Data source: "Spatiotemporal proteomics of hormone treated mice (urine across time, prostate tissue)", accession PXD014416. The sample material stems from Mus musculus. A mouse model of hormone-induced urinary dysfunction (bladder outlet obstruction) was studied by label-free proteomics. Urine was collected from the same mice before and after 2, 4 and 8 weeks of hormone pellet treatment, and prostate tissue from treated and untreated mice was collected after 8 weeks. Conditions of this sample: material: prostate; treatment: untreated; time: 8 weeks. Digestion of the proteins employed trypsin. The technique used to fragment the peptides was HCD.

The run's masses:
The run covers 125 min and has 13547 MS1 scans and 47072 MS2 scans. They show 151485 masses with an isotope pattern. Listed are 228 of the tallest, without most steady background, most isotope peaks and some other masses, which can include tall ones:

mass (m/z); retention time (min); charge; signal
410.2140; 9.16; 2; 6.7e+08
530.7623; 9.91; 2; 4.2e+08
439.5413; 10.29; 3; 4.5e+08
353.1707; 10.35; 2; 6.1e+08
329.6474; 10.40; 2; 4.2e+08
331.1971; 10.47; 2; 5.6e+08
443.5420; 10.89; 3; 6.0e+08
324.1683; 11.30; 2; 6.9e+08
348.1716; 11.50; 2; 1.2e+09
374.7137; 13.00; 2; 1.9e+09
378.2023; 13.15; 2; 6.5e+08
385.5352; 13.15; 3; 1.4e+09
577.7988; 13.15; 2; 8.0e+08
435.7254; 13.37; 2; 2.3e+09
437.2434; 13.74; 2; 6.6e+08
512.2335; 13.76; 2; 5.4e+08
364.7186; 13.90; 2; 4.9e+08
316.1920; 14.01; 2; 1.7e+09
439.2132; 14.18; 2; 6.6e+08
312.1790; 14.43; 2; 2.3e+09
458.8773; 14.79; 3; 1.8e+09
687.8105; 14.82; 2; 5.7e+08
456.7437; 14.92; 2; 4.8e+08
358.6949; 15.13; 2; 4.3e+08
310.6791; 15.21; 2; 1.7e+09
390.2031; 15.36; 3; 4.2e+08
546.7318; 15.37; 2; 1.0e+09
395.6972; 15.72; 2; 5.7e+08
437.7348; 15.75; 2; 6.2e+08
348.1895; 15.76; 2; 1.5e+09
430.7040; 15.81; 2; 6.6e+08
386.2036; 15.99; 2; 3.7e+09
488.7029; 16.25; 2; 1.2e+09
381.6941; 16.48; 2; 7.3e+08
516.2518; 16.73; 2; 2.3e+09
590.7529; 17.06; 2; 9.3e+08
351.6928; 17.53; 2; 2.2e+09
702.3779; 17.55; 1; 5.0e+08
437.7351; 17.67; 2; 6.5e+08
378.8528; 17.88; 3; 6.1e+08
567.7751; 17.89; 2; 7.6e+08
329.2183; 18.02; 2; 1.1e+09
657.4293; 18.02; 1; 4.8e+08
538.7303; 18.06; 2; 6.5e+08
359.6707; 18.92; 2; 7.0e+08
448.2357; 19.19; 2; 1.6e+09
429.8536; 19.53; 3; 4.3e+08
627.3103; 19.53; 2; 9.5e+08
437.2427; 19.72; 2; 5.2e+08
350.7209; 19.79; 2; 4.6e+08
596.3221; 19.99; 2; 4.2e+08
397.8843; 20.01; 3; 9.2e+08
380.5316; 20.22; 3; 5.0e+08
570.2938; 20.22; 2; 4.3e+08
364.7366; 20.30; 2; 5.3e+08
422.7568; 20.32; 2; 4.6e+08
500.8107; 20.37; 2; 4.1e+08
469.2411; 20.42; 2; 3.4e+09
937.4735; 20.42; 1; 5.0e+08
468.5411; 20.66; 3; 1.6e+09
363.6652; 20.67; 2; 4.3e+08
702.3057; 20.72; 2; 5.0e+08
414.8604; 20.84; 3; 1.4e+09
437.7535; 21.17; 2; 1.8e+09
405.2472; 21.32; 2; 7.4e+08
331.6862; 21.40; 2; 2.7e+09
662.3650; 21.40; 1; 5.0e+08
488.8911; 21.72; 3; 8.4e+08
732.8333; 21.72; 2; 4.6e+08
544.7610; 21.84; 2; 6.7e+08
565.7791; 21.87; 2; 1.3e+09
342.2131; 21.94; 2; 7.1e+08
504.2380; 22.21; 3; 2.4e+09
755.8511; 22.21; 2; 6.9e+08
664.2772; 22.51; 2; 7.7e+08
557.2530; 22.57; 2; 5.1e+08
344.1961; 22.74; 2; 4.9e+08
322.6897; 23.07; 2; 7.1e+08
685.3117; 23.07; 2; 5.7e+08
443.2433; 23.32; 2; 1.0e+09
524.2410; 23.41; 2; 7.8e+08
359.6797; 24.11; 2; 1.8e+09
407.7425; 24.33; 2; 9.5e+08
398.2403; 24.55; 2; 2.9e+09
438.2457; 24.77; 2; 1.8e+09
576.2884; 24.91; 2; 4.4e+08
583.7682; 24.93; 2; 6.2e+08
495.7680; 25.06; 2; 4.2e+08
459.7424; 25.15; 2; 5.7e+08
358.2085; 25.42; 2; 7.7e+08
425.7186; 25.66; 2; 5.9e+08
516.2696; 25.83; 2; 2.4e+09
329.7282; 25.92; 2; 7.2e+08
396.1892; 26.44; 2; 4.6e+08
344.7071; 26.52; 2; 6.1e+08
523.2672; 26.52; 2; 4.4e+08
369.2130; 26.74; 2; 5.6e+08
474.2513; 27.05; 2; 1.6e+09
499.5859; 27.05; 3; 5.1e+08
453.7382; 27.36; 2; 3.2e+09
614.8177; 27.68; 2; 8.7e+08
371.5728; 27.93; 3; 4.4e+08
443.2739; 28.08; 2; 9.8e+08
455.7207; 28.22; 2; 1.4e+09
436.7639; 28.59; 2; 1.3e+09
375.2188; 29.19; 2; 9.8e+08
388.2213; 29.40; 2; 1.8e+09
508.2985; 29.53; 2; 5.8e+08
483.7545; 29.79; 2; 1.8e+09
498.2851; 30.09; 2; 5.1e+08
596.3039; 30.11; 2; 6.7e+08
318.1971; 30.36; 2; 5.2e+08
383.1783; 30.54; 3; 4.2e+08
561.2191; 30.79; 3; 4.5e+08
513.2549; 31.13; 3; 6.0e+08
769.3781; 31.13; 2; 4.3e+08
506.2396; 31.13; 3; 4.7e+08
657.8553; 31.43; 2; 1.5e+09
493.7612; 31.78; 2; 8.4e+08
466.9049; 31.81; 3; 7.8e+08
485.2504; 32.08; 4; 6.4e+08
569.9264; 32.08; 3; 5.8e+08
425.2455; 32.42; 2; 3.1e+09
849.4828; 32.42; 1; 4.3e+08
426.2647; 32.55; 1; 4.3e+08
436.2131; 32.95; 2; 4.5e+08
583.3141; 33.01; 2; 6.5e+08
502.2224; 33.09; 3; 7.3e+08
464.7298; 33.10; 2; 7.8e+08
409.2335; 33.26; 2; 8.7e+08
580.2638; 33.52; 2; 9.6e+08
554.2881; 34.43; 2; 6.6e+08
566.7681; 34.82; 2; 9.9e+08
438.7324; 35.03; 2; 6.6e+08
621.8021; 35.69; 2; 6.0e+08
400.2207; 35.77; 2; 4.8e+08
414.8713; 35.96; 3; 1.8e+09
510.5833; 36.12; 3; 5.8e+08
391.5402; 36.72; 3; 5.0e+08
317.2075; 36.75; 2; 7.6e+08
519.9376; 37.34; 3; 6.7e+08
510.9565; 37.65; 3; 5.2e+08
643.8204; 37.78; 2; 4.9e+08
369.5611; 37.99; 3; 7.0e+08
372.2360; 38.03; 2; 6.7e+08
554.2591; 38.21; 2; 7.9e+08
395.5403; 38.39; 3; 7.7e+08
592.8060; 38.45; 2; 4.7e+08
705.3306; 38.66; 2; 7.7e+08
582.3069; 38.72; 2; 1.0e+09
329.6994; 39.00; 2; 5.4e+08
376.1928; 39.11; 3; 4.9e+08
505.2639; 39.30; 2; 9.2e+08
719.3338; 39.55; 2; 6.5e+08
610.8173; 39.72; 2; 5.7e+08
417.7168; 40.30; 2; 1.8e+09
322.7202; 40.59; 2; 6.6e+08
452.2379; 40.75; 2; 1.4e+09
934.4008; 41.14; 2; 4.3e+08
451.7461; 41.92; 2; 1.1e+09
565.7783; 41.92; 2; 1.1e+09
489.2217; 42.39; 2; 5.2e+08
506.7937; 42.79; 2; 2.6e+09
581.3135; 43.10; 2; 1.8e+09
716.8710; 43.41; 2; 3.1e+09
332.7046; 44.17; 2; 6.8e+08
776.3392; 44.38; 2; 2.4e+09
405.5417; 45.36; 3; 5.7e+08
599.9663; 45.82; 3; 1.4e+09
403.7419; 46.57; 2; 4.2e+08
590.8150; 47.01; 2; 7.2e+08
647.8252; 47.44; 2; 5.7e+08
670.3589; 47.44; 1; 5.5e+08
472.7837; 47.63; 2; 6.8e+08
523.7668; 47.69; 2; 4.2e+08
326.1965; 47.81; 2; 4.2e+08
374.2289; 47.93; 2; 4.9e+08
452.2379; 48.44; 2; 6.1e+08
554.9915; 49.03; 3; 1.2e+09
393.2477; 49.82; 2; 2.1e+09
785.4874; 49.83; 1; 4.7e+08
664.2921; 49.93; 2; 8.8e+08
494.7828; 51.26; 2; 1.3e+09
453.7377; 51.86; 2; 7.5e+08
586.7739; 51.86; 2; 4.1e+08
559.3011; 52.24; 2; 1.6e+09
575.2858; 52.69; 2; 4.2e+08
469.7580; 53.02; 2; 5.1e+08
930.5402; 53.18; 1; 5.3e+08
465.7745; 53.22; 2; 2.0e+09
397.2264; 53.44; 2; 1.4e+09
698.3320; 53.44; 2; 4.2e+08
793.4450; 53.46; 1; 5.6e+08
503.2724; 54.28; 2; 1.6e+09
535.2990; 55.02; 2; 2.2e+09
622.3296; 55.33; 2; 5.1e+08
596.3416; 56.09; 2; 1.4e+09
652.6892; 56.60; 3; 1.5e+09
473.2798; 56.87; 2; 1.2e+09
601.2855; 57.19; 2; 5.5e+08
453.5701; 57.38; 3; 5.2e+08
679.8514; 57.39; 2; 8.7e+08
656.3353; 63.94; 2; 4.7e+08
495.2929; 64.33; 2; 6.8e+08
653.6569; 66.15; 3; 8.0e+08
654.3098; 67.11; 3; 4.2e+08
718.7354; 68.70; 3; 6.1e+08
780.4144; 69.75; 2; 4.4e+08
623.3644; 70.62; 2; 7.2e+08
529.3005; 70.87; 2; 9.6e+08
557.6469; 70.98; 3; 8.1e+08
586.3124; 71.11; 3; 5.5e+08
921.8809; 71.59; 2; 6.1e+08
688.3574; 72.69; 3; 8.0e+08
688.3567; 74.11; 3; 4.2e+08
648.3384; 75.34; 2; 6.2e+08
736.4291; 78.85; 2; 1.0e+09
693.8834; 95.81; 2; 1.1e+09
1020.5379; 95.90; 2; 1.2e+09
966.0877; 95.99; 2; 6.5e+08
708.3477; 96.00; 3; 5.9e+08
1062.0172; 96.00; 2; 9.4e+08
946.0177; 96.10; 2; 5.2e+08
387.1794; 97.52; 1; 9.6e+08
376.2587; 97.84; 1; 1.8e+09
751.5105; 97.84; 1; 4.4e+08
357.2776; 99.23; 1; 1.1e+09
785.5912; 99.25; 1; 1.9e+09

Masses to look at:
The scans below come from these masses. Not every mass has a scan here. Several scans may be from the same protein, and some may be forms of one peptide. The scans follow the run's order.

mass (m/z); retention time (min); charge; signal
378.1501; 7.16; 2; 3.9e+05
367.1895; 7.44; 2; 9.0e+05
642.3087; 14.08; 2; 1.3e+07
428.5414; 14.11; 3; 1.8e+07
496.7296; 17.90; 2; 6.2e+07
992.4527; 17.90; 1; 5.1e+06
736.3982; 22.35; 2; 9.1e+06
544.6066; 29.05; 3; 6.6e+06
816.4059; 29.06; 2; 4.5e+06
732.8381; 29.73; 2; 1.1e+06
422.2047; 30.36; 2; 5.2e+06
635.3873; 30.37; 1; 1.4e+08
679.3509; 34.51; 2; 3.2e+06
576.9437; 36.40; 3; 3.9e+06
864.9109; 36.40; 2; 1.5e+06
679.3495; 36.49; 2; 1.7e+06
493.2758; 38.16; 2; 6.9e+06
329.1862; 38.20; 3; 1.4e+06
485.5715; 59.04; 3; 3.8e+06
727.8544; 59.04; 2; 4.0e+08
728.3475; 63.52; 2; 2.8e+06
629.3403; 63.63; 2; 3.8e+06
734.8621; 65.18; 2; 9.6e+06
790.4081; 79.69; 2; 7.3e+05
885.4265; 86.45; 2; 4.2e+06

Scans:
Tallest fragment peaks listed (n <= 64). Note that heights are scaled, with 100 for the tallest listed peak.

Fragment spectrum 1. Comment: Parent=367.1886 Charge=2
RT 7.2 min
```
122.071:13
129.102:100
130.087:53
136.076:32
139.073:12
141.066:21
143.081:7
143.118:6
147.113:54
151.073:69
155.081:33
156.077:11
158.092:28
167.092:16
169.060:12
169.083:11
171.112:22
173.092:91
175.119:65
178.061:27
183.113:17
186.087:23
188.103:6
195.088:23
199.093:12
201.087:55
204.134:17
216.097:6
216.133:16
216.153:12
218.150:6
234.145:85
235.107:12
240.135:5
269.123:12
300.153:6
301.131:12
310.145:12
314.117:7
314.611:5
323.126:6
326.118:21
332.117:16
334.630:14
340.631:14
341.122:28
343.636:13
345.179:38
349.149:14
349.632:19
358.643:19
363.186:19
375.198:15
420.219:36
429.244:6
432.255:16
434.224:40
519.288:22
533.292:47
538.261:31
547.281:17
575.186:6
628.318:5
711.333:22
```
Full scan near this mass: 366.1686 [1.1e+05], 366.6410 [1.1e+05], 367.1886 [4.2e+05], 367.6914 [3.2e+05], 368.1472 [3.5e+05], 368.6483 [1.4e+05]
Possible identities:
1. AEVAESK - 98%
From: Tropomyosin beta chain (Tpm2, P58774)
Fragment assignments:
```
122.071:13 [?]
129.102:100 [y1-H2O]
130.087:53 [y1-NH3]
136.076:32 [?]
139.073:12 [?]
141.066:21 [?]
143.081:7 [?]
143.118:6 [?]
147.113:54 [y1]
151.073:69 [?]
155.081:33 [?]
156.077:11 [?]
158.092:28 [?]
167.092:16 [?]
169.060:12 [?]
169.083:11 [?]
171.112:22 [?]
173.092:91 [a2]
175.119:65 [?]
178.061:27 [?]
183.113:17 [?]
186.087:23 [?]
188.103:6 [?]
195.088:23 [?]
199.093:12 [?]
201.087:55 [b2]
204.134:17 [?]
216.097:6 [?]
216.133:16 [y2-H2O]
216.153:12 [?]
218.150:6 [?]
234.145:85 [y2]
235.107:12 [?]
240.135:5 [?]
269.123:12 [?]
300.153:6 [b3]
301.131:12 [?]
310.145:12 [?]
314.117:7 [?]
314.611:5 [?]
323.126:6 [?]
326.118:21 [?]
332.117:16 [?]
334.630:14 [?]
340.631:14 [?]
341.122:28 [?]
343.636:13 [?]
345.179:38 [y3-H2O]
349.149:14 [?]
349.632:19 [?]
358.643:19 [?]
363.186:19 [y3]
375.198:15 [?]
420.219:36 [?]
429.244:6 [?]
432.255:16 [?]
434.224:40 [y4]
519.288:22 [?]
533.292:47 [y5]
538.261:31 [?]
547.281:17 [?]
575.186:6 [?]
628.318:5 [?]
711.333:22 [?]
```

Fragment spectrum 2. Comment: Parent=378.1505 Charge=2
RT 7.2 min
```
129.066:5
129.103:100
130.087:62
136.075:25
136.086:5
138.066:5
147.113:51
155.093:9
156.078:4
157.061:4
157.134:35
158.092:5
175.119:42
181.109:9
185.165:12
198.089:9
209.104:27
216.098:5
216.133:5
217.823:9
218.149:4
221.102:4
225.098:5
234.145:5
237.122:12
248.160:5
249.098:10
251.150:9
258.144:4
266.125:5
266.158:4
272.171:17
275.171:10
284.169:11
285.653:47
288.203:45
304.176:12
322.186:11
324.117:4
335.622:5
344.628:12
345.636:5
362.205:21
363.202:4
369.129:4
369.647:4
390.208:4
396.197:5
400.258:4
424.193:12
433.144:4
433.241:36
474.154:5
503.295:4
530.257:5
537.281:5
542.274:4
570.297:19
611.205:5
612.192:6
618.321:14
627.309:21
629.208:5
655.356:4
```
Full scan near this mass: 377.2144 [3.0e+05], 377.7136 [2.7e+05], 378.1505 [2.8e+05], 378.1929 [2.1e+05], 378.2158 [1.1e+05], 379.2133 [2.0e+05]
Possible identities: no confident match
A peptide near this m/z would explain some peaks: ALHASGAK (2+, m/z 377.71): 147.113: y1, 218.149: y2, 275.171: y3, 322.186: b3, 362.205: y4, 433.241: y5, 537.281: b6, 570.297: y6

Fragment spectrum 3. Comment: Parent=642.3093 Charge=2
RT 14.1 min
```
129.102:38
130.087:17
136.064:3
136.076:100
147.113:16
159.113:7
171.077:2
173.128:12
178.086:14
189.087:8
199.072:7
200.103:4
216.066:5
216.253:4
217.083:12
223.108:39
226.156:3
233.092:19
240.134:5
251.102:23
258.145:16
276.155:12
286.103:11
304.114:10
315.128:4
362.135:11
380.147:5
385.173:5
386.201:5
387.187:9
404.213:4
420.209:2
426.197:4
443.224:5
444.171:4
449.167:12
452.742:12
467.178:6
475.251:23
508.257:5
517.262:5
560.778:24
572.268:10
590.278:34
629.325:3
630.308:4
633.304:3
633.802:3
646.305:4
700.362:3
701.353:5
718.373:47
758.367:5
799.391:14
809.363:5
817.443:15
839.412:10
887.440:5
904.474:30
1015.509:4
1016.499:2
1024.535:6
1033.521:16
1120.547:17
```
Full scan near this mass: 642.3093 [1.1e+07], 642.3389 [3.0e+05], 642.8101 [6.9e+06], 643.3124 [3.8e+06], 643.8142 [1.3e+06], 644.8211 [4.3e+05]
Possible identities:
1. YSESVKDAQEK - 99%
From: Tropomyosin beta chain (Tpm2, P58774)
Fragment assignments:
```
129.102:38 [y1-H2O]
130.087:17 [y1-NH3]
136.064:3 [?]
136.076:100 [imm Y]
147.113:16 [y1]
159.113:7 [?]
171.077:2 [?]
173.128:12 [?]
178.086:14 [?]
189.087:8 [SE-CO internal]
199.072:7 [SE-H2O internal]
200.103:4 [AQ internal]
216.066:5 [?]
216.253:4 [?]
217.083:12 [SE internal]
223.108:39 [a2]
226.156:3 [?]
233.092:19 [b2-H2O]
240.134:5 [?]
251.102:23 [b2]
258.145:16 [y2-H2O]
276.155:12 [y2]
286.103:11 [SES-H2O internal]
304.114:10 [SES internal]
315.128:4 [DAQ internal]
362.135:11 [b3-H2O]
380.147:5 [b3]
385.173:5 [?]
386.201:5 [y3-H2O]
387.187:9 [y3-NH3]
404.213:4 [y3]
420.209:2 [?]
426.197:4 [?]
443.224:5 [KDAQ internal]
444.171:4 [DAQE internal]
449.167:12 [b4-H2O]
452.742:12 [y8^2]
467.178:6 [b4]
475.251:23 [y4]
508.257:5 [y9-H2O^2]
517.262:5 [y9^2]
560.778:24 [y10^2]
572.268:10 [y5-H2O]
590.278:34 [y5]
629.325:3 [?]
630.308:4 [?]
633.304:3 [prec-H2O^2]
633.802:3 [prec-NH3^2]
646.305:4 [?]
700.362:3 [y6-H2O]
701.353:5 [y6-NH3]
718.373:47 [y6]
758.367:5 [?]
799.391:14 [?]
809.363:5 [b7]
817.443:15 [y7]
839.412:10 [?]
887.440:5 [y8-NH3]
904.474:30 [y8]
1015.509:4 [y9-H2O]
1016.499:2 [y9-NH3]
1024.535:6 [?]
1033.521:16 [y9]
1120.547:17 [y10]
```

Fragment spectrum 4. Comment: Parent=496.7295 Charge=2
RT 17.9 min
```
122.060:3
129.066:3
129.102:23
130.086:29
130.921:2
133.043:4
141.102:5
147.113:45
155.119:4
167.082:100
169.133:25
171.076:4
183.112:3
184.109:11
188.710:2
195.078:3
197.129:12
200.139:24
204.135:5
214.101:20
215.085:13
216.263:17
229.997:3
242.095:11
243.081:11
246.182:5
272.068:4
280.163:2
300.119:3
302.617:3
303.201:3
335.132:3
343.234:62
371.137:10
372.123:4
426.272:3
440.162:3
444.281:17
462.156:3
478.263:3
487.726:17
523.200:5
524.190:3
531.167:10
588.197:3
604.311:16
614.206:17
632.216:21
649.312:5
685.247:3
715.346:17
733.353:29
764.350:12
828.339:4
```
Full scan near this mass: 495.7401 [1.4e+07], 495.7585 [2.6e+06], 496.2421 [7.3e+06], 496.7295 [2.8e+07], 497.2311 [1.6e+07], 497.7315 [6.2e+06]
Possible identities:
1. QMEC(cam)TPVK - 99%
From: Protein-glutamine gamma-glutamyltransferase 4 (Tgm4, Q8BZH1)
Fragment assignments:
```
122.060:3 [?]
129.066:3 [?]
129.102:23 [y1-H2O]
130.086:29 [y1-NH3]
130.921:2 [?]
133.043:4 [imm C(cam)]
141.102:5 [?]
147.113:45 [y1]
155.119:4 [?]
167.082:100 [?]
169.133:25 [PV-CO internal]
171.076:4 [?]
183.112:3 [?]
184.109:11 [?]
188.710:2 [?]
195.078:3 [?]
197.129:12 [PV internal]
200.139:24 [?]
204.135:5 [?]
214.101:20 [?]
215.085:13 [?]
216.263:17 [?]
229.997:3 [?]
242.095:11 [b2-H2O]
243.081:11 [b2-NH3]
246.182:5 [y2]
272.068:4 [?]
280.163:2 [?]
300.119:3 [?]
302.617:3 [?]
303.201:3 [?]
335.132:3 [?]
343.234:62 [y3]
371.137:10 [b3-H2O]
372.123:4 [b3-NH3]
426.272:3 [y4-H2O]
440.162:3 [?]
444.281:17 [y4]
462.156:3 [?]
478.263:3 [?]
487.726:17 [prec-H2O^2]
523.200:5 [?]
524.190:3 [?]
531.167:10 [b4-H2O]
588.197:3 [?]
604.311:16 [y5]
614.206:17 [?]
632.216:21 [b5-H2O]
649.312:5 [?]
685.247:3 [?]
715.346:17 [y6-H2O]
733.353:29 [y6]
764.350:12 [?]
828.339:4 [b7-H2O]
```

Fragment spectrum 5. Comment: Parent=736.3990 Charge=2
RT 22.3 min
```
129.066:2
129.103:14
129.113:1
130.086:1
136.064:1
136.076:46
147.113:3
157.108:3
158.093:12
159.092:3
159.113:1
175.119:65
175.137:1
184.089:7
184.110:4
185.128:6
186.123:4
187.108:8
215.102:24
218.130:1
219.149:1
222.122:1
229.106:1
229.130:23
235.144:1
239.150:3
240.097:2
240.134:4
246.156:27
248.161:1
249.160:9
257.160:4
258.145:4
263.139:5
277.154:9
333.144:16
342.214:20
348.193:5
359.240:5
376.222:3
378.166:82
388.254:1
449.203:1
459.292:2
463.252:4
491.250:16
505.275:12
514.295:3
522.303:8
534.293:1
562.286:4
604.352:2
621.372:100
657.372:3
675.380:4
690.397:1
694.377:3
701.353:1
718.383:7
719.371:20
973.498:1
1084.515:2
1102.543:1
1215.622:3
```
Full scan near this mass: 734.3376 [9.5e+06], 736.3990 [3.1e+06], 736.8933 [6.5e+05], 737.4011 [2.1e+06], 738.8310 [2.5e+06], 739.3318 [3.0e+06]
Possible identities:
1. KQLEEEQQALQK - 75%
2. something else - 25%
From: Tropomyosin beta chain (Tpm2, P58774), if the peptide is right
Fragment assignments:
```
129.066:2 [?]
129.103:14 [y1-H2O]
129.113:1 [?]
130.086:1 [y1-NH3]
136.064:1 [?]
136.076:46 [?]
147.113:3 [y1]
157.108:3 [?]
158.093:12 [?]
159.092:3 [?]
159.113:1 [?]
175.119:65 [?]
175.137:1 [?]
184.089:7 [?]
184.110:4 [?]
185.128:6 [?]
186.123:4 [?]
187.108:8 [?]
215.102:24 [?]
218.130:1 [?]
219.149:1 [?]
222.122:1 [?]
229.106:1 [?]
229.130:23 [?]
235.144:1 [?]
239.150:3 [b2-H2O]
240.097:2 [?]
240.134:4 [b2-NH3]
246.156:27 [?]
248.161:1 [?]
249.160:9 [?]
257.160:4 [b2]
258.145:4 [y2-NH3]
263.139:5 [?]
277.154:9 [?]
333.144:16 [?]
342.214:20 [?]
348.193:5 [?]
359.240:5 [?]
376.222:3 [?]
378.166:82 [?]
388.254:1 [y3]
449.203:1 [?]
459.292:2 [y4]
463.252:4 [?]
491.250:16 [?]
505.275:12 [?]
514.295:3 [?]
522.303:8 [?]
534.293:1 [?]
562.286:4 [?]
604.352:2 [?]
621.372:100 [?]
657.372:3 [?]
675.380:4 [?]
690.397:1 [?]
694.377:3 [?]
701.353:1 [?]
718.383:7 [?]
719.371:20 [?]
973.498:1 [y8]
1084.515:2 [b9]
1102.543:1 [y9]
1215.622:3 [y10]
```

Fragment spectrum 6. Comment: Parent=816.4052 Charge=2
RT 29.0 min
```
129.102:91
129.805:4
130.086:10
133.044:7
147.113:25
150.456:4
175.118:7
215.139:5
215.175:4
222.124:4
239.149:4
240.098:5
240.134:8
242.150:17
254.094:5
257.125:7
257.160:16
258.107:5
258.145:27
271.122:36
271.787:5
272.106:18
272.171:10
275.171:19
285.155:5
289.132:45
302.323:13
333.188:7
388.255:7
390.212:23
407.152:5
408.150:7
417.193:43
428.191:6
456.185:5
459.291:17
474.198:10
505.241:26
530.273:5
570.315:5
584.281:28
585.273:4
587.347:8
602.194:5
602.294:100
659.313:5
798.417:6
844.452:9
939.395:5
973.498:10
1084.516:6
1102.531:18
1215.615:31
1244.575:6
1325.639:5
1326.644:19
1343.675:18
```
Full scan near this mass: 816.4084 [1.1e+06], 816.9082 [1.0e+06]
Possible identities:
1. C(cam)KQLEEEQQALQK - 99%
From: Tropomyosin beta chain (Tpm2, P58774)
Fragment assignments:
```
129.102:91 [y1-H2O]
129.805:4 [?]
130.086:10 [y1-NH3]
133.044:7 [a1]
147.113:25 [y1]
150.456:4 [?]
175.118:7 [?]
215.139:5 [?]
215.175:4 [?]
222.124:4 [?]
239.149:4 [?]
240.098:5 [EQ-H2O internal]
240.134:8 [?]
242.150:17 [QL internal]
254.094:5 [?]
257.125:7 [QQ internal]
257.160:16 [y2-H2O]
258.107:5 [EQ internal]
258.145:27 [y2-NH3]
271.122:36 [b2-H2O]
271.787:5 [?]
272.106:18 [b2-NH3]
272.171:10 [?]
275.171:19 [y2]
285.155:5 [?]
289.132:45 [b2]
302.323:13 [?]
333.188:7 [?]
388.255:7 [y3]
390.212:23 [?]
407.152:5 [?]
408.150:7 [?]
417.193:43 [b3]
428.191:6 [?]
456.185:5 [?]
459.291:17 [y4]
474.198:10 [?]
505.241:26 [?]
530.273:5 [b4]
570.315:5 [y5-NH3]
584.281:28 [?]
585.273:4 [?]
587.347:8 [y5]
602.194:5 [?]
602.294:100 [?]
659.313:5 [b5]
798.417:6 [?]
844.452:9 [y7]
939.395:5 [?]
973.498:10 [y8]
1084.516:6 [y9-H2O]
1102.531:18 [y9]
1215.615:31 [y10]
1244.575:6 [?]
1325.639:5 [?]
1326.644:19 [y11-NH3]
1343.675:18 [y11]
```

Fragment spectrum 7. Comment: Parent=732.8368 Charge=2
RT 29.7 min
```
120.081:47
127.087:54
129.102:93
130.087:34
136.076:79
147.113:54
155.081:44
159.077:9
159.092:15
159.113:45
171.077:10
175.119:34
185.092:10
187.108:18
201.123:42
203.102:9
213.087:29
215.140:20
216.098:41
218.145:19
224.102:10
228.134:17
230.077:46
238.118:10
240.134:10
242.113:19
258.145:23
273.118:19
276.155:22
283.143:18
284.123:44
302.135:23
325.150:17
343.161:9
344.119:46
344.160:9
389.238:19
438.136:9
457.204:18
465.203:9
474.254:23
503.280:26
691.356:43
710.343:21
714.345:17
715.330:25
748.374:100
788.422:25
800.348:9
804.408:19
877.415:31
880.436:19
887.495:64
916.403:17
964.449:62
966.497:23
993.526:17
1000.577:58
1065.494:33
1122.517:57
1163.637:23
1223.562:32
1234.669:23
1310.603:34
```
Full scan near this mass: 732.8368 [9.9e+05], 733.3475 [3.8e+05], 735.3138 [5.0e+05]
Possible identities:
1. GPSTGTSEGPGGAFSR - 99%
From: WASH complex subunit 1 (Washc1, Q8VDD8)
Fragment assignments:
```
120.081:47 [imm F]
127.087:54 [a2]
129.102:93 [?]
130.087:34 [?]
136.076:79 [?]
147.113:54 [?]
155.081:44 [b2]
159.077:9 [?]
159.092:15 [?]
159.113:45 [?]
171.077:10 [?]
175.119:34 [y1]
185.092:10 [?]
187.108:18 [?]
201.123:42 [?]
203.102:9 [?]
213.087:29 [?]
215.140:20 [?]
216.098:41 [?]
218.145:19 [?]
224.102:10 [b3-H2O]
228.134:17 [?]
230.077:46 [?]
238.118:10 [?]
240.134:10 [?]
242.113:19 [b3]
258.145:23 [?]
273.118:19 [?]
276.155:22 [?]
283.143:18 [PGGA internal]
284.123:44 [EGP internal]
302.135:23 [?]
325.150:17 [b4-H2O]
343.161:9 [b4]
344.119:46 [?]
344.160:9 [?]
389.238:19 [?]
438.136:9 [?]
457.204:18 [?]
465.203:9 [?]
474.254:23 [?]
503.280:26 [?]
691.356:43 [y7]
710.343:21 [?]
714.345:17 [?]
715.330:25 [?]
748.374:100 [y8]
788.422:25 [?]
800.348:9 [?]
804.408:19 [?]
877.415:31 [y9]
880.436:19 [?]
887.495:64 [?]
916.403:17 [?]
964.449:62 [y10]
966.497:23 [?]
993.526:17 [?]
1000.577:58 [?]
1065.494:33 [y11]
1122.517:57 [y12]
1163.637:23 [?]
1223.562:32 [y13]
1234.669:23 [?]
1310.603:34 [y14]
```

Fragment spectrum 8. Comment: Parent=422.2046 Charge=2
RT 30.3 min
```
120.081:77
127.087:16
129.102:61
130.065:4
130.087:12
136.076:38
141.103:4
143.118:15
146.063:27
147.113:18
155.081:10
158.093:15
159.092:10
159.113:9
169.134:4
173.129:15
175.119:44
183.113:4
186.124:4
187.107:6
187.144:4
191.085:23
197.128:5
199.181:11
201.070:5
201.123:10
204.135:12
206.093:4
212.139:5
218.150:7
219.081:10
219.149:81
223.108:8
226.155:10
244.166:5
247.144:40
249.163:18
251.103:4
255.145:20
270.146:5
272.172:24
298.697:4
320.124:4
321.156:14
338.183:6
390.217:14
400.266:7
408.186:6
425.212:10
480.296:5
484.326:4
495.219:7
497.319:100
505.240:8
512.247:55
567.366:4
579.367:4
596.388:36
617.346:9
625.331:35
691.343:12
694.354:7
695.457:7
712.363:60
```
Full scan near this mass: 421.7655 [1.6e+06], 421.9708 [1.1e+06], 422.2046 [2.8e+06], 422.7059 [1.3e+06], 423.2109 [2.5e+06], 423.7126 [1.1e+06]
Possible identities:
1. MSISSYR - 99%
From: Polymeric immunoglobulin receptor (Pigr, O70570)
Fragment assignments:
```
120.081:77 [?]
127.087:16 [?]
129.102:61 [?]
130.065:4 [?]
130.087:12 [?]
136.076:38 [imm Y]
141.103:4 [?]
143.118:15 [?]
146.063:27 [?]
147.113:18 [?]
155.081:10 [?]
158.093:15 [y1-NH3]
159.092:10 [?]
159.113:9 [?]
169.134:4 [?]
173.129:15 [?]
175.119:44 [y1]
183.113:4 [?]
186.124:4 [?]
187.107:6 [?]
187.144:4 [?]
191.085:23 [a2]
197.128:5 [?]
199.181:11 [?]
201.070:5 [b2-H2O]
201.123:10 [?]
204.135:12 [?]
206.093:4 [?]
212.139:5 [?]
218.150:7 [?]
219.081:10 [b2]
219.149:81 [?]
223.108:8 [?]
226.155:10 [?]
244.166:5 [?]
247.144:40 [?]
249.163:18 [?]
251.103:4 [?]
255.145:20 [?]
270.146:5 [?]
272.172:24 [?]
298.697:4 [?]
320.124:4 [?]
321.156:14 [y2-NH3]
338.183:6 [y2]
390.217:14 [?]
400.266:7 [?]
408.186:6 [y3-NH3]
425.212:10 [y3]
480.296:5 [?]
484.326:4 [?]
495.219:7 [y4-NH3]
497.319:100 [?]
505.240:8 [?]
512.247:55 [y4]
567.366:4 [?]
579.367:4 [?]
596.388:36 [?]
617.346:9 [?]
625.331:35 [y5]
691.343:12 [?]
694.354:7 [y6-H2O]
695.457:7 [?]
712.363:60 [y6]
```

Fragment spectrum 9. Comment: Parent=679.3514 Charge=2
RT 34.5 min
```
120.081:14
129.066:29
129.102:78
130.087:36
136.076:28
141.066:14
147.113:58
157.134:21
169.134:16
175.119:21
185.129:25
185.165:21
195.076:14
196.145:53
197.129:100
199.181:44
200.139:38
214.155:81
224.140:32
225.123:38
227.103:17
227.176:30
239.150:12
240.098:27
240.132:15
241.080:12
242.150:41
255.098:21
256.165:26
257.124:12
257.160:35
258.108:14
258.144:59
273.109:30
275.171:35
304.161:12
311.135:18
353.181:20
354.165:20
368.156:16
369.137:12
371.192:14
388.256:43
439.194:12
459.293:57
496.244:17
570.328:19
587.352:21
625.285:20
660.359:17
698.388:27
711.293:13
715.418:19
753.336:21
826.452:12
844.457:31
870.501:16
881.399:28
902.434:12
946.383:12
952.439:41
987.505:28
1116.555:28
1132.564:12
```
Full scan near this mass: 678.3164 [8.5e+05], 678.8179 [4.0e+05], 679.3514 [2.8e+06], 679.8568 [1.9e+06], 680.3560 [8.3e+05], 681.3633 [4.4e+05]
Relative to scan 6, this peptide measures about 274.11 Da lighter. Shared peaks include scan 6's y1, y2, y3, y4, y5 and y7.
Possible identities:
1. QLEE(me)EQQALQK - 90%
From: Tropomyosin beta chain (Tpm2, P58774)
Fragment assignments:
```
120.081:14 [?]
129.066:29 [?]
129.102:78 [y1-H2O]
130.087:36 [y1-NH3]
136.076:28 [?]
141.066:14 [?]
147.113:58 [y1]
157.134:21 [AL-CO internal]
169.134:16 [?]
175.119:21 [?]
185.129:25 [AL internal]
185.165:21 [?]
195.076:14 [?]
196.145:53 [?]
197.129:100 [?]
199.181:44 [?]
200.139:38 [?]
214.155:81 [a2]
224.140:32 [b2-H2O]
225.123:38 [b2-NH3]
227.103:17 [?]
227.176:30 [?]
239.150:12 [?]
240.098:27 [EQ-H2O internal]
240.132:15 [?]
241.080:12 [?]
242.150:41 [b2]
255.098:21 [EE(me)-H2O internal]
256.165:26 [?]
257.124:12 [QQ internal]
257.160:35 [y2-H2O]
258.108:14 [EQ internal]
258.144:59 [y2-NH3]
273.109:30 [EE(me) internal]
275.171:35 [y2]
304.161:12 [?]
311.135:18 [?]
353.181:20 [b3-H2O]
354.165:20 [b3-NH3]
368.156:16 [?]
369.137:12 [?]
371.192:14 [b3]
388.256:43 [y3]
439.194:12 [?]
459.293:57 [y4]
496.244:17 [b4-H2O]
570.328:19 [y5-NH3]
587.352:21 [y5]
625.285:20 [b5-H2O]
660.359:17 [?]
698.388:27 [y6-NH3]
711.293:13 [?]
715.418:19 [?]
753.336:21 [b6-H2O]
826.452:12 [?]
844.457:31 [y7]
870.501:16 [?]
881.399:28 [b7-H2O]
902.434:12 [?]
946.383:12 [?]
952.439:41 [b8-H2O]
987.505:28 [y8]
1116.555:28 [y9]
1132.564:12 [?]
```

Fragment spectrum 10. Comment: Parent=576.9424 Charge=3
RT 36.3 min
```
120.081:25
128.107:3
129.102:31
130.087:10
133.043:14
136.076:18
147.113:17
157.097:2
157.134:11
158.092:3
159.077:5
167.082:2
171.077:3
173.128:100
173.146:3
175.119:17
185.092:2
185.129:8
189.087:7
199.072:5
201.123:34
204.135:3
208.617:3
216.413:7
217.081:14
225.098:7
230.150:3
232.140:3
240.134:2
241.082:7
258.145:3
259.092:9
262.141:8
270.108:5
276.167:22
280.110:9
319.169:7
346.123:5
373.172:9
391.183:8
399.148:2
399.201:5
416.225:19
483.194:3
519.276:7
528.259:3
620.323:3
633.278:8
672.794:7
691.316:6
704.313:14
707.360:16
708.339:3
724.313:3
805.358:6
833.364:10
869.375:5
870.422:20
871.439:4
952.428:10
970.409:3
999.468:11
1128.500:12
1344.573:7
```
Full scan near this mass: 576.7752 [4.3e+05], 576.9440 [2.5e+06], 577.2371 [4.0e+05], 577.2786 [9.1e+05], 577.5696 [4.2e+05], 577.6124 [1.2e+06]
Possible identities:
1. SLIASEEEYSTKEDK - 99%
From: a variant or close relative of Tropomyosin beta chain (Tpm2, P58774)
Fragment assignments:
```
120.081:25 [?]
128.107:3 [?]
129.102:31 [y1-H2O]
130.087:10 [y1-NH3]
133.043:14 [?]
136.076:18 [imm Y]
147.113:17 [y1]
157.097:2 [?]
157.134:11 [IA-CO internal]
158.092:3 [?]
159.077:5 [AS internal]
167.082:2 [?]
171.077:3 [ST-H2O internal]
173.128:100 [a2]
173.146:3 [?]
175.119:17 [?]
185.092:2 [?]
185.129:8 [IA internal]
189.087:7 [ST internal]
199.072:5 [SE-H2O internal]
201.123:34 [b2]
204.135:3 [?]
208.617:3 [?]
216.413:7 [?]
217.081:14 [SE internal]
225.098:7 [?]
230.150:3 [TK internal]
232.140:3 [?]
240.134:2 [KE-H2O internal]
241.082:7 [EE-H2O internal]
258.145:3 [KE internal]
259.092:9 [EE internal]
262.141:8 [y2]
270.108:5 [?]
276.167:22 [?]
280.110:9 [?]
319.169:7 [?]
346.123:5 [SEE internal]
373.172:9 [y3-H2O]
391.183:8 [y3]
399.148:2 [?]
399.201:5 [?]
416.225:19 [?]
483.194:3 [?]
519.276:7 [y4]
528.259:3 [?]
620.323:3 [y5]
633.278:8 [?]
672.794:7 [y11^2]
691.316:6 [?]
704.313:14 [?]
707.360:16 [y6]
708.339:3 [?]
724.313:3 [?]
805.358:6 [?]
833.364:10 [?]
869.375:5 [?]
870.422:20 [y7]
871.439:4 [?]
952.428:10 [?]
970.409:3 [?]
999.468:11 [y8]
1128.500:12 [y9]
1344.573:7 [y11]
```

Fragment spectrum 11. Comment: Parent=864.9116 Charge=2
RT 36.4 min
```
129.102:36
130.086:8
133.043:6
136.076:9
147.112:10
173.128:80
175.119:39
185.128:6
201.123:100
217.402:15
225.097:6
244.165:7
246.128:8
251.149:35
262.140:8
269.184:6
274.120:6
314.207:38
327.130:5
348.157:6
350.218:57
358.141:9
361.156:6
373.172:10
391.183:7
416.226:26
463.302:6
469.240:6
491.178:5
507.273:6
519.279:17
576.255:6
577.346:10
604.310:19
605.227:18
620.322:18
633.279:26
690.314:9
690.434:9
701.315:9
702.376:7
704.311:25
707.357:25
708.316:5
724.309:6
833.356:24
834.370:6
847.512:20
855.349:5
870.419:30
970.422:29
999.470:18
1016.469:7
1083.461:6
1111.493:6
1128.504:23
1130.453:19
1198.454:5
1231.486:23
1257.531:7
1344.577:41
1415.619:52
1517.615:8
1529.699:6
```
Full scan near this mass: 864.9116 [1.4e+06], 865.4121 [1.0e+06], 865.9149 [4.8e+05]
Same neutral mass as scan 10, at another charge and at about the same time. The peaks in common include that scan's y3, y4, y5, y6, y7, y8, y9 and y11.
Possible identities:
1. SLIASEEEYSTKEDK - 99%
From: a variant or close relative of Tropomyosin beta chain (Tpm2, P58774)
Fragment assignments:
```
129.102:36 [y1-H2O]
130.086:8 [y1-NH3]
133.043:6 [?]
136.076:9 [imm Y]
147.112:10 [y1]
173.128:80 [a2]
175.119:39 [?]
185.128:6 [IA internal]
201.123:100 [b2]
217.402:15 [?]
225.097:6 [?]
244.165:7 [?]
246.128:8 [?]
251.149:35 [?]
262.140:8 [y2]
269.184:6 [?]
274.120:6 [?]
314.207:38 [b3]
327.130:5 [?]
348.157:6 [?]
350.218:57 [?]
358.141:9 [?]
361.156:6 [?]
373.172:10 [y3-H2O]
391.183:7 [y3]
416.226:26 [?]
463.302:6 [?]
469.240:6 [?]
491.178:5 [?]
507.273:6 [?]
519.279:17 [y4]
576.255:6 [?]
577.346:10 [?]
604.310:19 [?]
605.227:18 [?]
620.322:18 [y5]
633.279:26 [?]
690.314:9 [?]
690.434:9 [?]
701.315:9 [?]
702.376:7 [?]
704.311:25 [?]
707.357:25 [y6]
708.316:5 [y12^2]
724.309:6 [?]
833.356:24 [?]
834.370:6 [?]
847.512:20 [?]
855.349:5 [?]
870.419:30 [y7]
970.422:29 [?]
999.470:18 [y8]
1016.469:7 [?]
1083.461:6 [?]
1111.493:6 [?]
1128.504:23 [y9]
1130.453:19 [?]
1198.454:5 [?]
1231.486:23 [?]
1257.531:7 [?]
1344.577:41 [y11]
1415.619:52 [y12]
1517.615:8 [?]
1529.699:6 [?]
```

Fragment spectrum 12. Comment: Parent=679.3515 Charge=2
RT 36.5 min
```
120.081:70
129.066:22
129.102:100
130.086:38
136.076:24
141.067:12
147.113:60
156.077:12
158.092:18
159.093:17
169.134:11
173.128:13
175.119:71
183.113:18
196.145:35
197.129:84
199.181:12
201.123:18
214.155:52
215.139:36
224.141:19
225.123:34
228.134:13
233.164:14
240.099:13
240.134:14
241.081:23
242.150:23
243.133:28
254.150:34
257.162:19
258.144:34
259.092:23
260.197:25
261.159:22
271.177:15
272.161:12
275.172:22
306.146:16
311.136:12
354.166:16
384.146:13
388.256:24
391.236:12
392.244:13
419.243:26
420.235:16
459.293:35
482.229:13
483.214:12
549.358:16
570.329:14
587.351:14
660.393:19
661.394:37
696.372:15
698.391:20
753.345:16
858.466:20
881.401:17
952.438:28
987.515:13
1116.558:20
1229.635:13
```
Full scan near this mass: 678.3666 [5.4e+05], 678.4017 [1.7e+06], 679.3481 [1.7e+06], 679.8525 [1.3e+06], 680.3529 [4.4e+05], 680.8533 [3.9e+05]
Same precursor as scan 9, but 2 min later. A modification may sit on another residue here, which would move the fragments between the two sites. Shared peaks include that scan's b2, y1, y2, y3, y4, y5, y8 and y9.
Possible identities:
1. QLEEE(me)QQALQK - 90%
From: Tropomyosin beta chain (Tpm2, P58774)
Fragment assignments:
```
120.081:70 [?]
129.066:22 [?]
129.102:100 [y1-H2O]
130.086:38 [y1-NH3]
136.076:24 [?]
141.067:12 [?]
147.113:60 [y1]
156.077:12 [?]
158.092:18 [?]
159.093:17 [?]
169.134:11 [?]
173.128:13 [?]
175.119:71 [?]
183.113:18 [?]
196.145:35 [?]
197.129:84 [?]
199.181:12 [?]
201.123:18 [?]
214.155:52 [a2]
215.139:36 [?]
224.141:19 [b2-H2O]
225.123:34 [b2-NH3]
228.134:13 [?]
233.164:14 [?]
240.099:13 [?]
240.134:14 [?]
241.081:23 [?]
242.150:23 [b2]
243.133:28 [?]
254.150:34 [?]
257.162:19 [y2-H2O]
258.144:34 [y2-NH3]
259.092:23 [?]
260.197:25 [?]
261.159:22 [?]
271.177:15 [?]
272.161:12 [?]
275.172:22 [y2]
306.146:16 [?]
311.136:12 [?]
354.166:16 [b3-NH3]
384.146:13 [?]
388.256:24 [y3]
391.236:12 [?]
392.244:13 [?]
419.243:26 [?]
420.235:16 [?]
459.293:35 [y4]
482.229:13 [b4-H2O]
483.214:12 [b4-NH3]
549.358:16 [?]
570.329:14 [y5-NH3]
587.351:14 [y5]
660.393:19 [?]
661.394:37 [?]
696.372:15 [?]
698.391:20 [?]
753.345:16 [b6-H2O]
858.466:20 [y7]
881.401:17 [b7-H2O]
952.438:28 [b8-H2O]
987.515:13 [y8]
1116.558:20 [y9]
1229.635:13 [y10]
```

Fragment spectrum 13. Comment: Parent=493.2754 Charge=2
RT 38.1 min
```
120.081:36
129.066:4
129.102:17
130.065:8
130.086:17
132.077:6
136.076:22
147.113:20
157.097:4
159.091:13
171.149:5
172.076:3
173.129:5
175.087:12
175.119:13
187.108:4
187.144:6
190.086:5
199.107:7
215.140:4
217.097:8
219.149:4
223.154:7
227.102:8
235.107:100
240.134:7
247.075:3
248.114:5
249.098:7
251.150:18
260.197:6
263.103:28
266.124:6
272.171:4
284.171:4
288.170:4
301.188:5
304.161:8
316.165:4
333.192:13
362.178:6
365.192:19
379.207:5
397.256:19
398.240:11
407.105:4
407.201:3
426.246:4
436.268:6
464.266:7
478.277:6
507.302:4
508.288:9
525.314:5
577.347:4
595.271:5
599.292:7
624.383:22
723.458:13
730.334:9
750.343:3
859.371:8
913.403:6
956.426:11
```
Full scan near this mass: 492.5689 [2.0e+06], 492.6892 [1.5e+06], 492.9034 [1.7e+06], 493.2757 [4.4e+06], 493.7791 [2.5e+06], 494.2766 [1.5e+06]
Possible identities:
1. DFVVQHLK - 99%
From: Sushi domain-containing protein 2 (Susd2, Q9DBX3)
Fragment assignments:
```
120.081:36 [imm F]
129.066:4 [?]
129.102:17 [y1-H2O]
130.065:8 [?]
130.086:17 [y1-NH3]
132.077:6 [?]
136.076:22 [?]
147.113:20 [y1]
157.097:4 [?]
159.091:13 [?]
171.149:5 [?]
172.076:3 [?]
173.129:5 [?]
175.087:12 [?]
175.119:13 [?]
187.108:4 [?]
187.144:6 [?]
190.086:5 [?]
199.107:7 [?]
215.140:4 [?]
217.097:8 [?]
219.149:4 [?]
223.154:7 [HL-CO internal]
227.102:8 [?]
235.107:100 [a2]
240.134:7 [?]
247.075:3 [?]
248.114:5 [?]
249.098:7 [?]
251.150:18 [HL internal]
260.197:6 [y2]
263.103:28 [b2]
266.124:6 [QH internal]
272.171:4 [?]
284.171:4 [?]
288.170:4 [?]
301.188:5 [?]
304.161:8 [?]
316.165:4 [?]
333.192:13 [?]
362.178:6 [?]
365.192:19 [VQH internal]
379.207:5 [QHL internal]
397.256:19 [y3]
398.240:11 [?]
407.105:4 [?]
407.201:3 [?]
426.246:4 [?]
436.268:6 [?]
464.266:7 [?]
478.277:6 [VQHL internal]
507.302:4 [y4-H2O]
508.288:9 [y4-NH3]
525.314:5 [y4]
577.347:4 [?]
595.271:5 [?]
599.292:7 [?]
624.383:22 [y5]
723.458:13 [y6]
730.334:9 [?]
750.343:3 [?]
859.371:8 [?]
913.403:6 [?]
956.426:11 [?]
```

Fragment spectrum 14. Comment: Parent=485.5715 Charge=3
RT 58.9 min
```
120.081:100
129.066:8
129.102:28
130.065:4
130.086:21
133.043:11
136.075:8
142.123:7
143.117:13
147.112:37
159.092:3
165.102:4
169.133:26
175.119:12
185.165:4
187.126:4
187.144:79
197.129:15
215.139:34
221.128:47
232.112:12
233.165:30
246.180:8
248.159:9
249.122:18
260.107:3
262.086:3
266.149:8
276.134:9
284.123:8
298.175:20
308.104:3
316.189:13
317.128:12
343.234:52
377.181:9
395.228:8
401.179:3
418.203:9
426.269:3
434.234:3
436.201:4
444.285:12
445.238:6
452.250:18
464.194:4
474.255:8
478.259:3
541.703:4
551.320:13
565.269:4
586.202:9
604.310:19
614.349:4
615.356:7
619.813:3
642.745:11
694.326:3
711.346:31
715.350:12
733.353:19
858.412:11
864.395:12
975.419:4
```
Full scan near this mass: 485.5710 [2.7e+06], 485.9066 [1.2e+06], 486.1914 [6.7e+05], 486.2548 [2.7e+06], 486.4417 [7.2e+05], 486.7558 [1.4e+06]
Relative to scan 4, the neutral mass is about 462.25 Da heavier. Shared peaks include that scan's y1, y2, y3, y4, y5 and y6.
Possible identities:
1. TITFQMEC(cam)TPVK - 99%
From: Protein-glutamine gamma-glutamyltransferase 4 (Tgm4, Q8BZH1)
Fragment assignments:
```
120.081:100 [imm F]
129.066:8 [?]
129.102:28 [y1-H2O]
130.065:4 [?]
130.086:21 [y1-NH3]
133.043:11 [imm C(cam)]
136.075:8 [?]
142.123:7 [?]
143.117:13 [?]
147.112:37 [y1]
159.092:3 [?]
165.102:4 [?]
169.133:26 [?]
175.119:12 [?]
185.165:4 [?]
187.126:4 [?]
187.144:79 [a2]
197.129:15 [b2-H2O]
215.139:34 [b2]
221.128:47 [TF-CO internal]
232.112:12 [QM-CO internal]
233.165:30 [?]
246.180:8 [y2]
248.159:9 [?]
249.122:18 [TF internal]
260.107:3 [QM internal]
262.086:3 [C(cam)T internal]
266.149:8 [?]
276.134:9 [FQ internal]
284.123:8 [?]
298.175:20 [b3-H2O]
308.104:3 [?]
316.189:13 [b3]
317.128:12 [?]
343.234:52 [y3]
377.181:9 [TFQ internal]
395.228:8 [?]
401.179:3 [?]
418.203:9 [?]
426.269:3 [y4-H2O]
434.234:3 [?]
436.201:4 [?]
444.285:12 [y4]
445.238:6 [?]
452.250:18 [?]
464.194:4 [?]
474.255:8 [?]
478.259:3 [?]
541.703:4 [?]
551.320:13 [?]
565.269:4 [?]
586.202:9 [?]
604.310:19 [y5]
614.349:4 [?]
615.356:7 [?]
619.813:3 [?]
642.745:11 [?]
694.326:3 [?]
711.346:31 [?]
715.350:12 [y6-H2O]
733.353:19 [y6]
858.412:11 [?]
864.395:12 [y7]
975.419:4 [y8-NH3]
```

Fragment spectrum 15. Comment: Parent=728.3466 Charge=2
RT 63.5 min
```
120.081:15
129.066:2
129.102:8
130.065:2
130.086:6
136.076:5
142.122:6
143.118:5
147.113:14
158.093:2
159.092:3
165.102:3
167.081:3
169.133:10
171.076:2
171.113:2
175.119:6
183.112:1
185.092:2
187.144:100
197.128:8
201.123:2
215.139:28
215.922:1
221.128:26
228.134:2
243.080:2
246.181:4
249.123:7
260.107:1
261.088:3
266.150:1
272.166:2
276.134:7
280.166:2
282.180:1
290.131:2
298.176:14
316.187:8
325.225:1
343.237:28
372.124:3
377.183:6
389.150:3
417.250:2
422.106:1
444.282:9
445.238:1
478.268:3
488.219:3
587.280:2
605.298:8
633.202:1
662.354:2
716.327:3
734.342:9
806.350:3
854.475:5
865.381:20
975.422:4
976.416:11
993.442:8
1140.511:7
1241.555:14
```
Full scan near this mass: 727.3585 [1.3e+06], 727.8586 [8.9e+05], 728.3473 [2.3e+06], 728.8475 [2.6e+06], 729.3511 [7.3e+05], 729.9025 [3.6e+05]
Possible identities: no peptide assigned

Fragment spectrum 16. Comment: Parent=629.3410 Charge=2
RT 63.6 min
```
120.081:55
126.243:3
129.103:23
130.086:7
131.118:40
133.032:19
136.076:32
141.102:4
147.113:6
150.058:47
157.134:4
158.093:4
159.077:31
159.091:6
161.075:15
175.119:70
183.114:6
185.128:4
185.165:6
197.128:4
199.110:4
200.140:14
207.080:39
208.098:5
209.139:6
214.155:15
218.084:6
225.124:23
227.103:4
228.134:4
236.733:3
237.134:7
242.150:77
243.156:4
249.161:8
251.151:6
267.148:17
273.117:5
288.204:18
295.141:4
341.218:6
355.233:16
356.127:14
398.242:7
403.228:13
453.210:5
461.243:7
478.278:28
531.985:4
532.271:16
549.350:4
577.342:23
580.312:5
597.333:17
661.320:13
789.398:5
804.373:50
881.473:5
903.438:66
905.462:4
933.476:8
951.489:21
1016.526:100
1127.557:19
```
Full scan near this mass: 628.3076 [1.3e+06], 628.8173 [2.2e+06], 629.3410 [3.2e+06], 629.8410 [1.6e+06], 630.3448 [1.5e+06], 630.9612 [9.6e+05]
Possible identities:
1. IQLVE(me)EELDR - 85%
2. something else - 15%
From: Tropomyosin beta chain (Tpm2, P58774) (or a close relative)
Fragment assignments:
```
120.081:55 [?]
126.243:3 [?]
129.103:23 [?]
130.086:7 [?]
131.118:40 [?]
133.032:19 [?]
136.076:32 [?]
141.102:4 [?]
147.113:6 [?]
150.058:47 [?]
157.134:4 [?]
158.093:4 [y1-NH3]
159.077:31 [?]
159.091:6 [?]
161.075:15 [?]
175.119:70 [y1]
183.114:6 [?]
185.128:4 [?]
185.165:6 [?]
197.128:4 [?]
199.110:4 [?]
200.140:14 [?]
207.080:39 [?]
208.098:5 [?]
209.139:6 [?]
214.155:15 [a2]
218.084:6 [?]
225.124:23 [b2-NH3]
227.103:4 [?]
228.134:4 [?]
236.733:3 [?]
237.134:7 [?]
242.150:77 [b2]
243.156:4 [?]
249.161:8 [?]
251.151:6 [?]
267.148:17 [?]
273.117:5 [y2-NH3]
288.204:18 [?]
295.141:4 [?]
341.218:6 [QLV internal]
355.233:16 [b3]
356.127:14 [?]
398.242:7 [?]
403.228:13 [y3]
453.210:5 [?]
461.243:7 [?]
478.278:28 [?]
531.985:4 [?]
532.271:16 [y4]
549.350:4 [?]
577.342:23 [?]
580.312:5 [?]
597.333:17 [?]
661.320:13 [y5]
789.398:5 [?]
804.373:50 [y6]
881.473:5 [?]
903.438:66 [y7]
905.462:4 [?]
933.476:8 [?]
951.489:21 [b8-NH3]
1016.526:100 [y8]
1127.557:19 [y9-NH3]
```

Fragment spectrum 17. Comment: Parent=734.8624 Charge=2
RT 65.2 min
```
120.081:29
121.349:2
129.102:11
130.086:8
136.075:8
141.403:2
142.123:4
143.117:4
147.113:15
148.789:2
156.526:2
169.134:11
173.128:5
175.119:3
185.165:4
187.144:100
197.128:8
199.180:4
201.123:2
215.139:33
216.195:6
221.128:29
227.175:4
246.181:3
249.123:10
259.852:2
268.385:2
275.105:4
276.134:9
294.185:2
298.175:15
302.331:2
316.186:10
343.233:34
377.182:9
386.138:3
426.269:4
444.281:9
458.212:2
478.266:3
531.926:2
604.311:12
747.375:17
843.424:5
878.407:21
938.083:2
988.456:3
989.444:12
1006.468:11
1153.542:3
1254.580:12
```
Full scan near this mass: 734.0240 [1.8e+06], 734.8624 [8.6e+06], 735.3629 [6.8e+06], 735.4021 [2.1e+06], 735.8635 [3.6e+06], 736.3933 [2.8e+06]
Relative to scan 14, this peptide measures about 14.02 Da heavier. Shared peaks include that scan's b2, b3, y1, y2, y3, y4 and y5. Shifted by that mass: that scan's y6 to 747.375, y7 to 878.407.
Possible identities:
1. TITFQME(me)C(cam)TPVK - 90%
From: Protein-glutamine gamma-glutamyltransferase 4 (Tgm4, Q8BZH1)
Fragment assignments:
```
120.081:29 [imm F]
121.349:2 [?]
129.102:11 [y1-H2O]
130.086:8 [y1-NH3]
136.075:8 [?]
141.403:2 [?]
142.123:4 [?]
143.117:4 [?]
147.113:15 [y1]
148.789:2 [?]
156.526:2 [?]
169.134:11 [?]
173.128:5 [?]
175.119:3 [?]
185.165:4 [?]
187.144:100 [a2]
197.128:8 [b2-H2O]
199.180:4 [?]
201.123:2 [?]
215.139:33 [b2]
216.195:6 [?]
221.128:29 [TF-CO internal]
227.175:4 [?]
246.181:3 [y2]
249.123:10 [TF internal]
259.852:2 [?]
268.385:2 [?]
275.105:4 [ME(me) internal]
276.134:9 [FQ internal]
294.185:2 [?]
298.175:15 [b3-H2O]
302.331:2 [?]
316.186:10 [b3]
343.233:34 [y3]
377.182:9 [TFQ internal]
386.138:3 [?]
426.269:4 [y4-H2O]
444.281:9 [y4]
458.212:2 [?]
478.266:3 [?]
531.926:2 [?]
604.311:12 [y5]
747.375:17 [y6]
843.424:5 [?]
878.407:21 [y7]
938.083:2 [?]
988.456:3 [y8-H2O]
989.444:12 [y8-NH3]
1006.468:11 [y8]
1153.542:3 [y9]
1254.580:12 [y10]
```

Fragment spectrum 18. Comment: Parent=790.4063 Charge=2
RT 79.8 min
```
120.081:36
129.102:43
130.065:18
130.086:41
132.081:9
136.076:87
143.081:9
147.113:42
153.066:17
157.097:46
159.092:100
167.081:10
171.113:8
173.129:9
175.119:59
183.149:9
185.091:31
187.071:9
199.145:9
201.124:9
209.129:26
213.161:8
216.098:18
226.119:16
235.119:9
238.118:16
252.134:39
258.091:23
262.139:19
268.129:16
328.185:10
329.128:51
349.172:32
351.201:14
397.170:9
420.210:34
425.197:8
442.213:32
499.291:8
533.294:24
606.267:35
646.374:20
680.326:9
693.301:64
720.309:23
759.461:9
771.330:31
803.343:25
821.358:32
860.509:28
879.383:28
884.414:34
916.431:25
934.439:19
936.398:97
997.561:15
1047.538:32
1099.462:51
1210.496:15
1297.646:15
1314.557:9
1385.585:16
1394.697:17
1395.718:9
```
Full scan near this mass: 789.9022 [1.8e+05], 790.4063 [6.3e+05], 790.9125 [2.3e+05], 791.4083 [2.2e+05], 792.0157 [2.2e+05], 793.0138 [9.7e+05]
Possible identities:
1. IN(-nh3)GEWHTIILASDK - 70%
2. something else - 30%
From: Major urinary protein 11 (Mup11, P04938) (or a close relative), if the peptide is right
Fragment assignments:
```
120.081:36 [?]
129.102:43 [y1-H2O]
130.065:18 [?]
130.086:41 [y1-NH3]
132.081:9 [?]
136.076:87 [?]
143.081:9 [?]
147.113:42 [y1]
153.066:17 [?]
157.097:46 [?]
159.092:100 [imm W]
167.081:10 [?]
171.113:8 [?]
173.129:9 [?]
175.119:59 [?]
183.149:9 [?]
185.091:31 [?]
187.071:9 [?]
199.145:9 [?]
201.124:9 [?]
209.129:26 [?]
213.161:8 [?]
216.098:18 [?]
226.119:16 [?]
235.119:9 [?]
238.118:16 [?]
252.134:39 [?]
258.091:23 [?]
262.139:19 [y2]
268.129:16 [b3]
328.185:10 [?]
329.128:51 [?]
349.172:32 [y3]
351.201:14 [?]
397.170:9 [b4]
420.210:34 [y4]
425.197:8 [?]
442.213:32 [?]
499.291:8 [y9^2]
533.294:24 [y5]
606.267:35 [?]
646.374:20 [y6]
680.326:9 [?]
693.301:64 [?]
720.309:23 [b6]
759.461:9 [y7]
771.330:31 [?]
803.343:25 [b7-H2O]
821.358:32 [b7]
860.509:28 [y8]
879.383:28 [?]
884.414:34 [?]
916.431:25 [b8-H2O]
934.439:19 [b8]
936.398:97 [?]
997.561:15 [y9]
1047.538:32 [b9]
1099.462:51 [?]
1210.496:15 [?]
1297.646:15 [?]
1314.557:9 [?]
1385.585:16 [?]
1394.697:17 [?]
1395.718:9 [?]
```

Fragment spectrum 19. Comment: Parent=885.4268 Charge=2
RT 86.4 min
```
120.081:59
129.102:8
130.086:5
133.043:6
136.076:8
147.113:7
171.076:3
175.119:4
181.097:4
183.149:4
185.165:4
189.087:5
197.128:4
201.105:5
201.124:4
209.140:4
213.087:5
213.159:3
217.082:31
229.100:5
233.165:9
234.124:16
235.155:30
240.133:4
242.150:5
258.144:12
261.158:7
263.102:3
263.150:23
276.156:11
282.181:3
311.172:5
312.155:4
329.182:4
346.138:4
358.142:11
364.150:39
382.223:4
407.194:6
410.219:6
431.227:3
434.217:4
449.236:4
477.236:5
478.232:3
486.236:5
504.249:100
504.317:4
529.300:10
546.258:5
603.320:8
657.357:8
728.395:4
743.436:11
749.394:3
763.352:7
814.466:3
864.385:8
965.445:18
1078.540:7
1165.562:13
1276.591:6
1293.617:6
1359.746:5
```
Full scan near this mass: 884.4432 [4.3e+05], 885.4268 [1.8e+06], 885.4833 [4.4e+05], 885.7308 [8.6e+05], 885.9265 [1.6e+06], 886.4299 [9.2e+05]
Possible identities: unidentified

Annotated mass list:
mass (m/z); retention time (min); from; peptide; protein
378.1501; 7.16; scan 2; not assigned; -
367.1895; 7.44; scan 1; AEVAESK; Tpm2
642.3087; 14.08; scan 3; YSESVKDAQEK; Tpm2
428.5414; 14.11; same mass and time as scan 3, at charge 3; YSESVKDAQEK; Tpm2
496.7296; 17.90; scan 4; QMEC(cam)TPVK; Tgm4
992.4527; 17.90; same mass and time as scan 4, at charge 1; QMEC(cam)TPVK; Tgm4
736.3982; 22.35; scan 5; KQLEEEQQALQK (uncertain); Tpm2, if the peptide is right
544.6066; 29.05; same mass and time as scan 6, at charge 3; C(cam)KQLEEEQQALQK; Tpm2
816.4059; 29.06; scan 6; C(cam)KQLEEEQQALQK; Tpm2
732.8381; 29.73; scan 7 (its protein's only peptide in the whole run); GPSTGTSEGPGGAFSR; Washc1 (rests on one peptide)
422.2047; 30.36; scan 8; MSISSYR; Pigr
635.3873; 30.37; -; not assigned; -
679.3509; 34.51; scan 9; QLEE(me)EQQALQK; Tpm2
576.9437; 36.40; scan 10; SLIASEEEYSTKEDK; a variant or close relative of Tpm2
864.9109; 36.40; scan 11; SLIASEEEYSTKEDK; a variant or close relative of Tpm2
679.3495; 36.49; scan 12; QLEEE(me)QQALQK; Tpm2
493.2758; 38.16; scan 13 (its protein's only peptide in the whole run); DFVVQHLK; Susd2 (rests on one peptide)
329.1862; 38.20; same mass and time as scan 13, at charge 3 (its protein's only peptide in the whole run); DFVVQHLK; Susd2 (rests on one peptide)
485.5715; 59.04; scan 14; TITFQMEC(cam)TPVK; Tgm4
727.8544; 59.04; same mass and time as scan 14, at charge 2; TITFQMEC(cam)TPVK; Tgm4
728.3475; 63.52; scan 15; not assigned; -
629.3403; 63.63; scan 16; IQLVE(me)EELDR; Tpm2 (or a close relative)
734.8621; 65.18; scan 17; TITFQME(me)C(cam)TPVK; Tgm4
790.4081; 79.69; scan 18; IN(-nh3)GEWHTIILASDK (uncertain); Mup11 (or a close relative), if the peptide is right
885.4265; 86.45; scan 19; not assigned; -

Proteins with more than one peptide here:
- Scans 1, 3, 6, 9, 10, 11, 12 and 16: 6 peptides of Tropomyosin beta chain (Tpm2, P58774) or of its close relatives. Scan 5 may belong here too.
- Scans 4, 14 and 17: 2 peptides of Protein-glutamine gamma-glutamyltransferase 4 (Tgm4, Q8BZH1). These scans cover residues 631-642 of its 670 residues.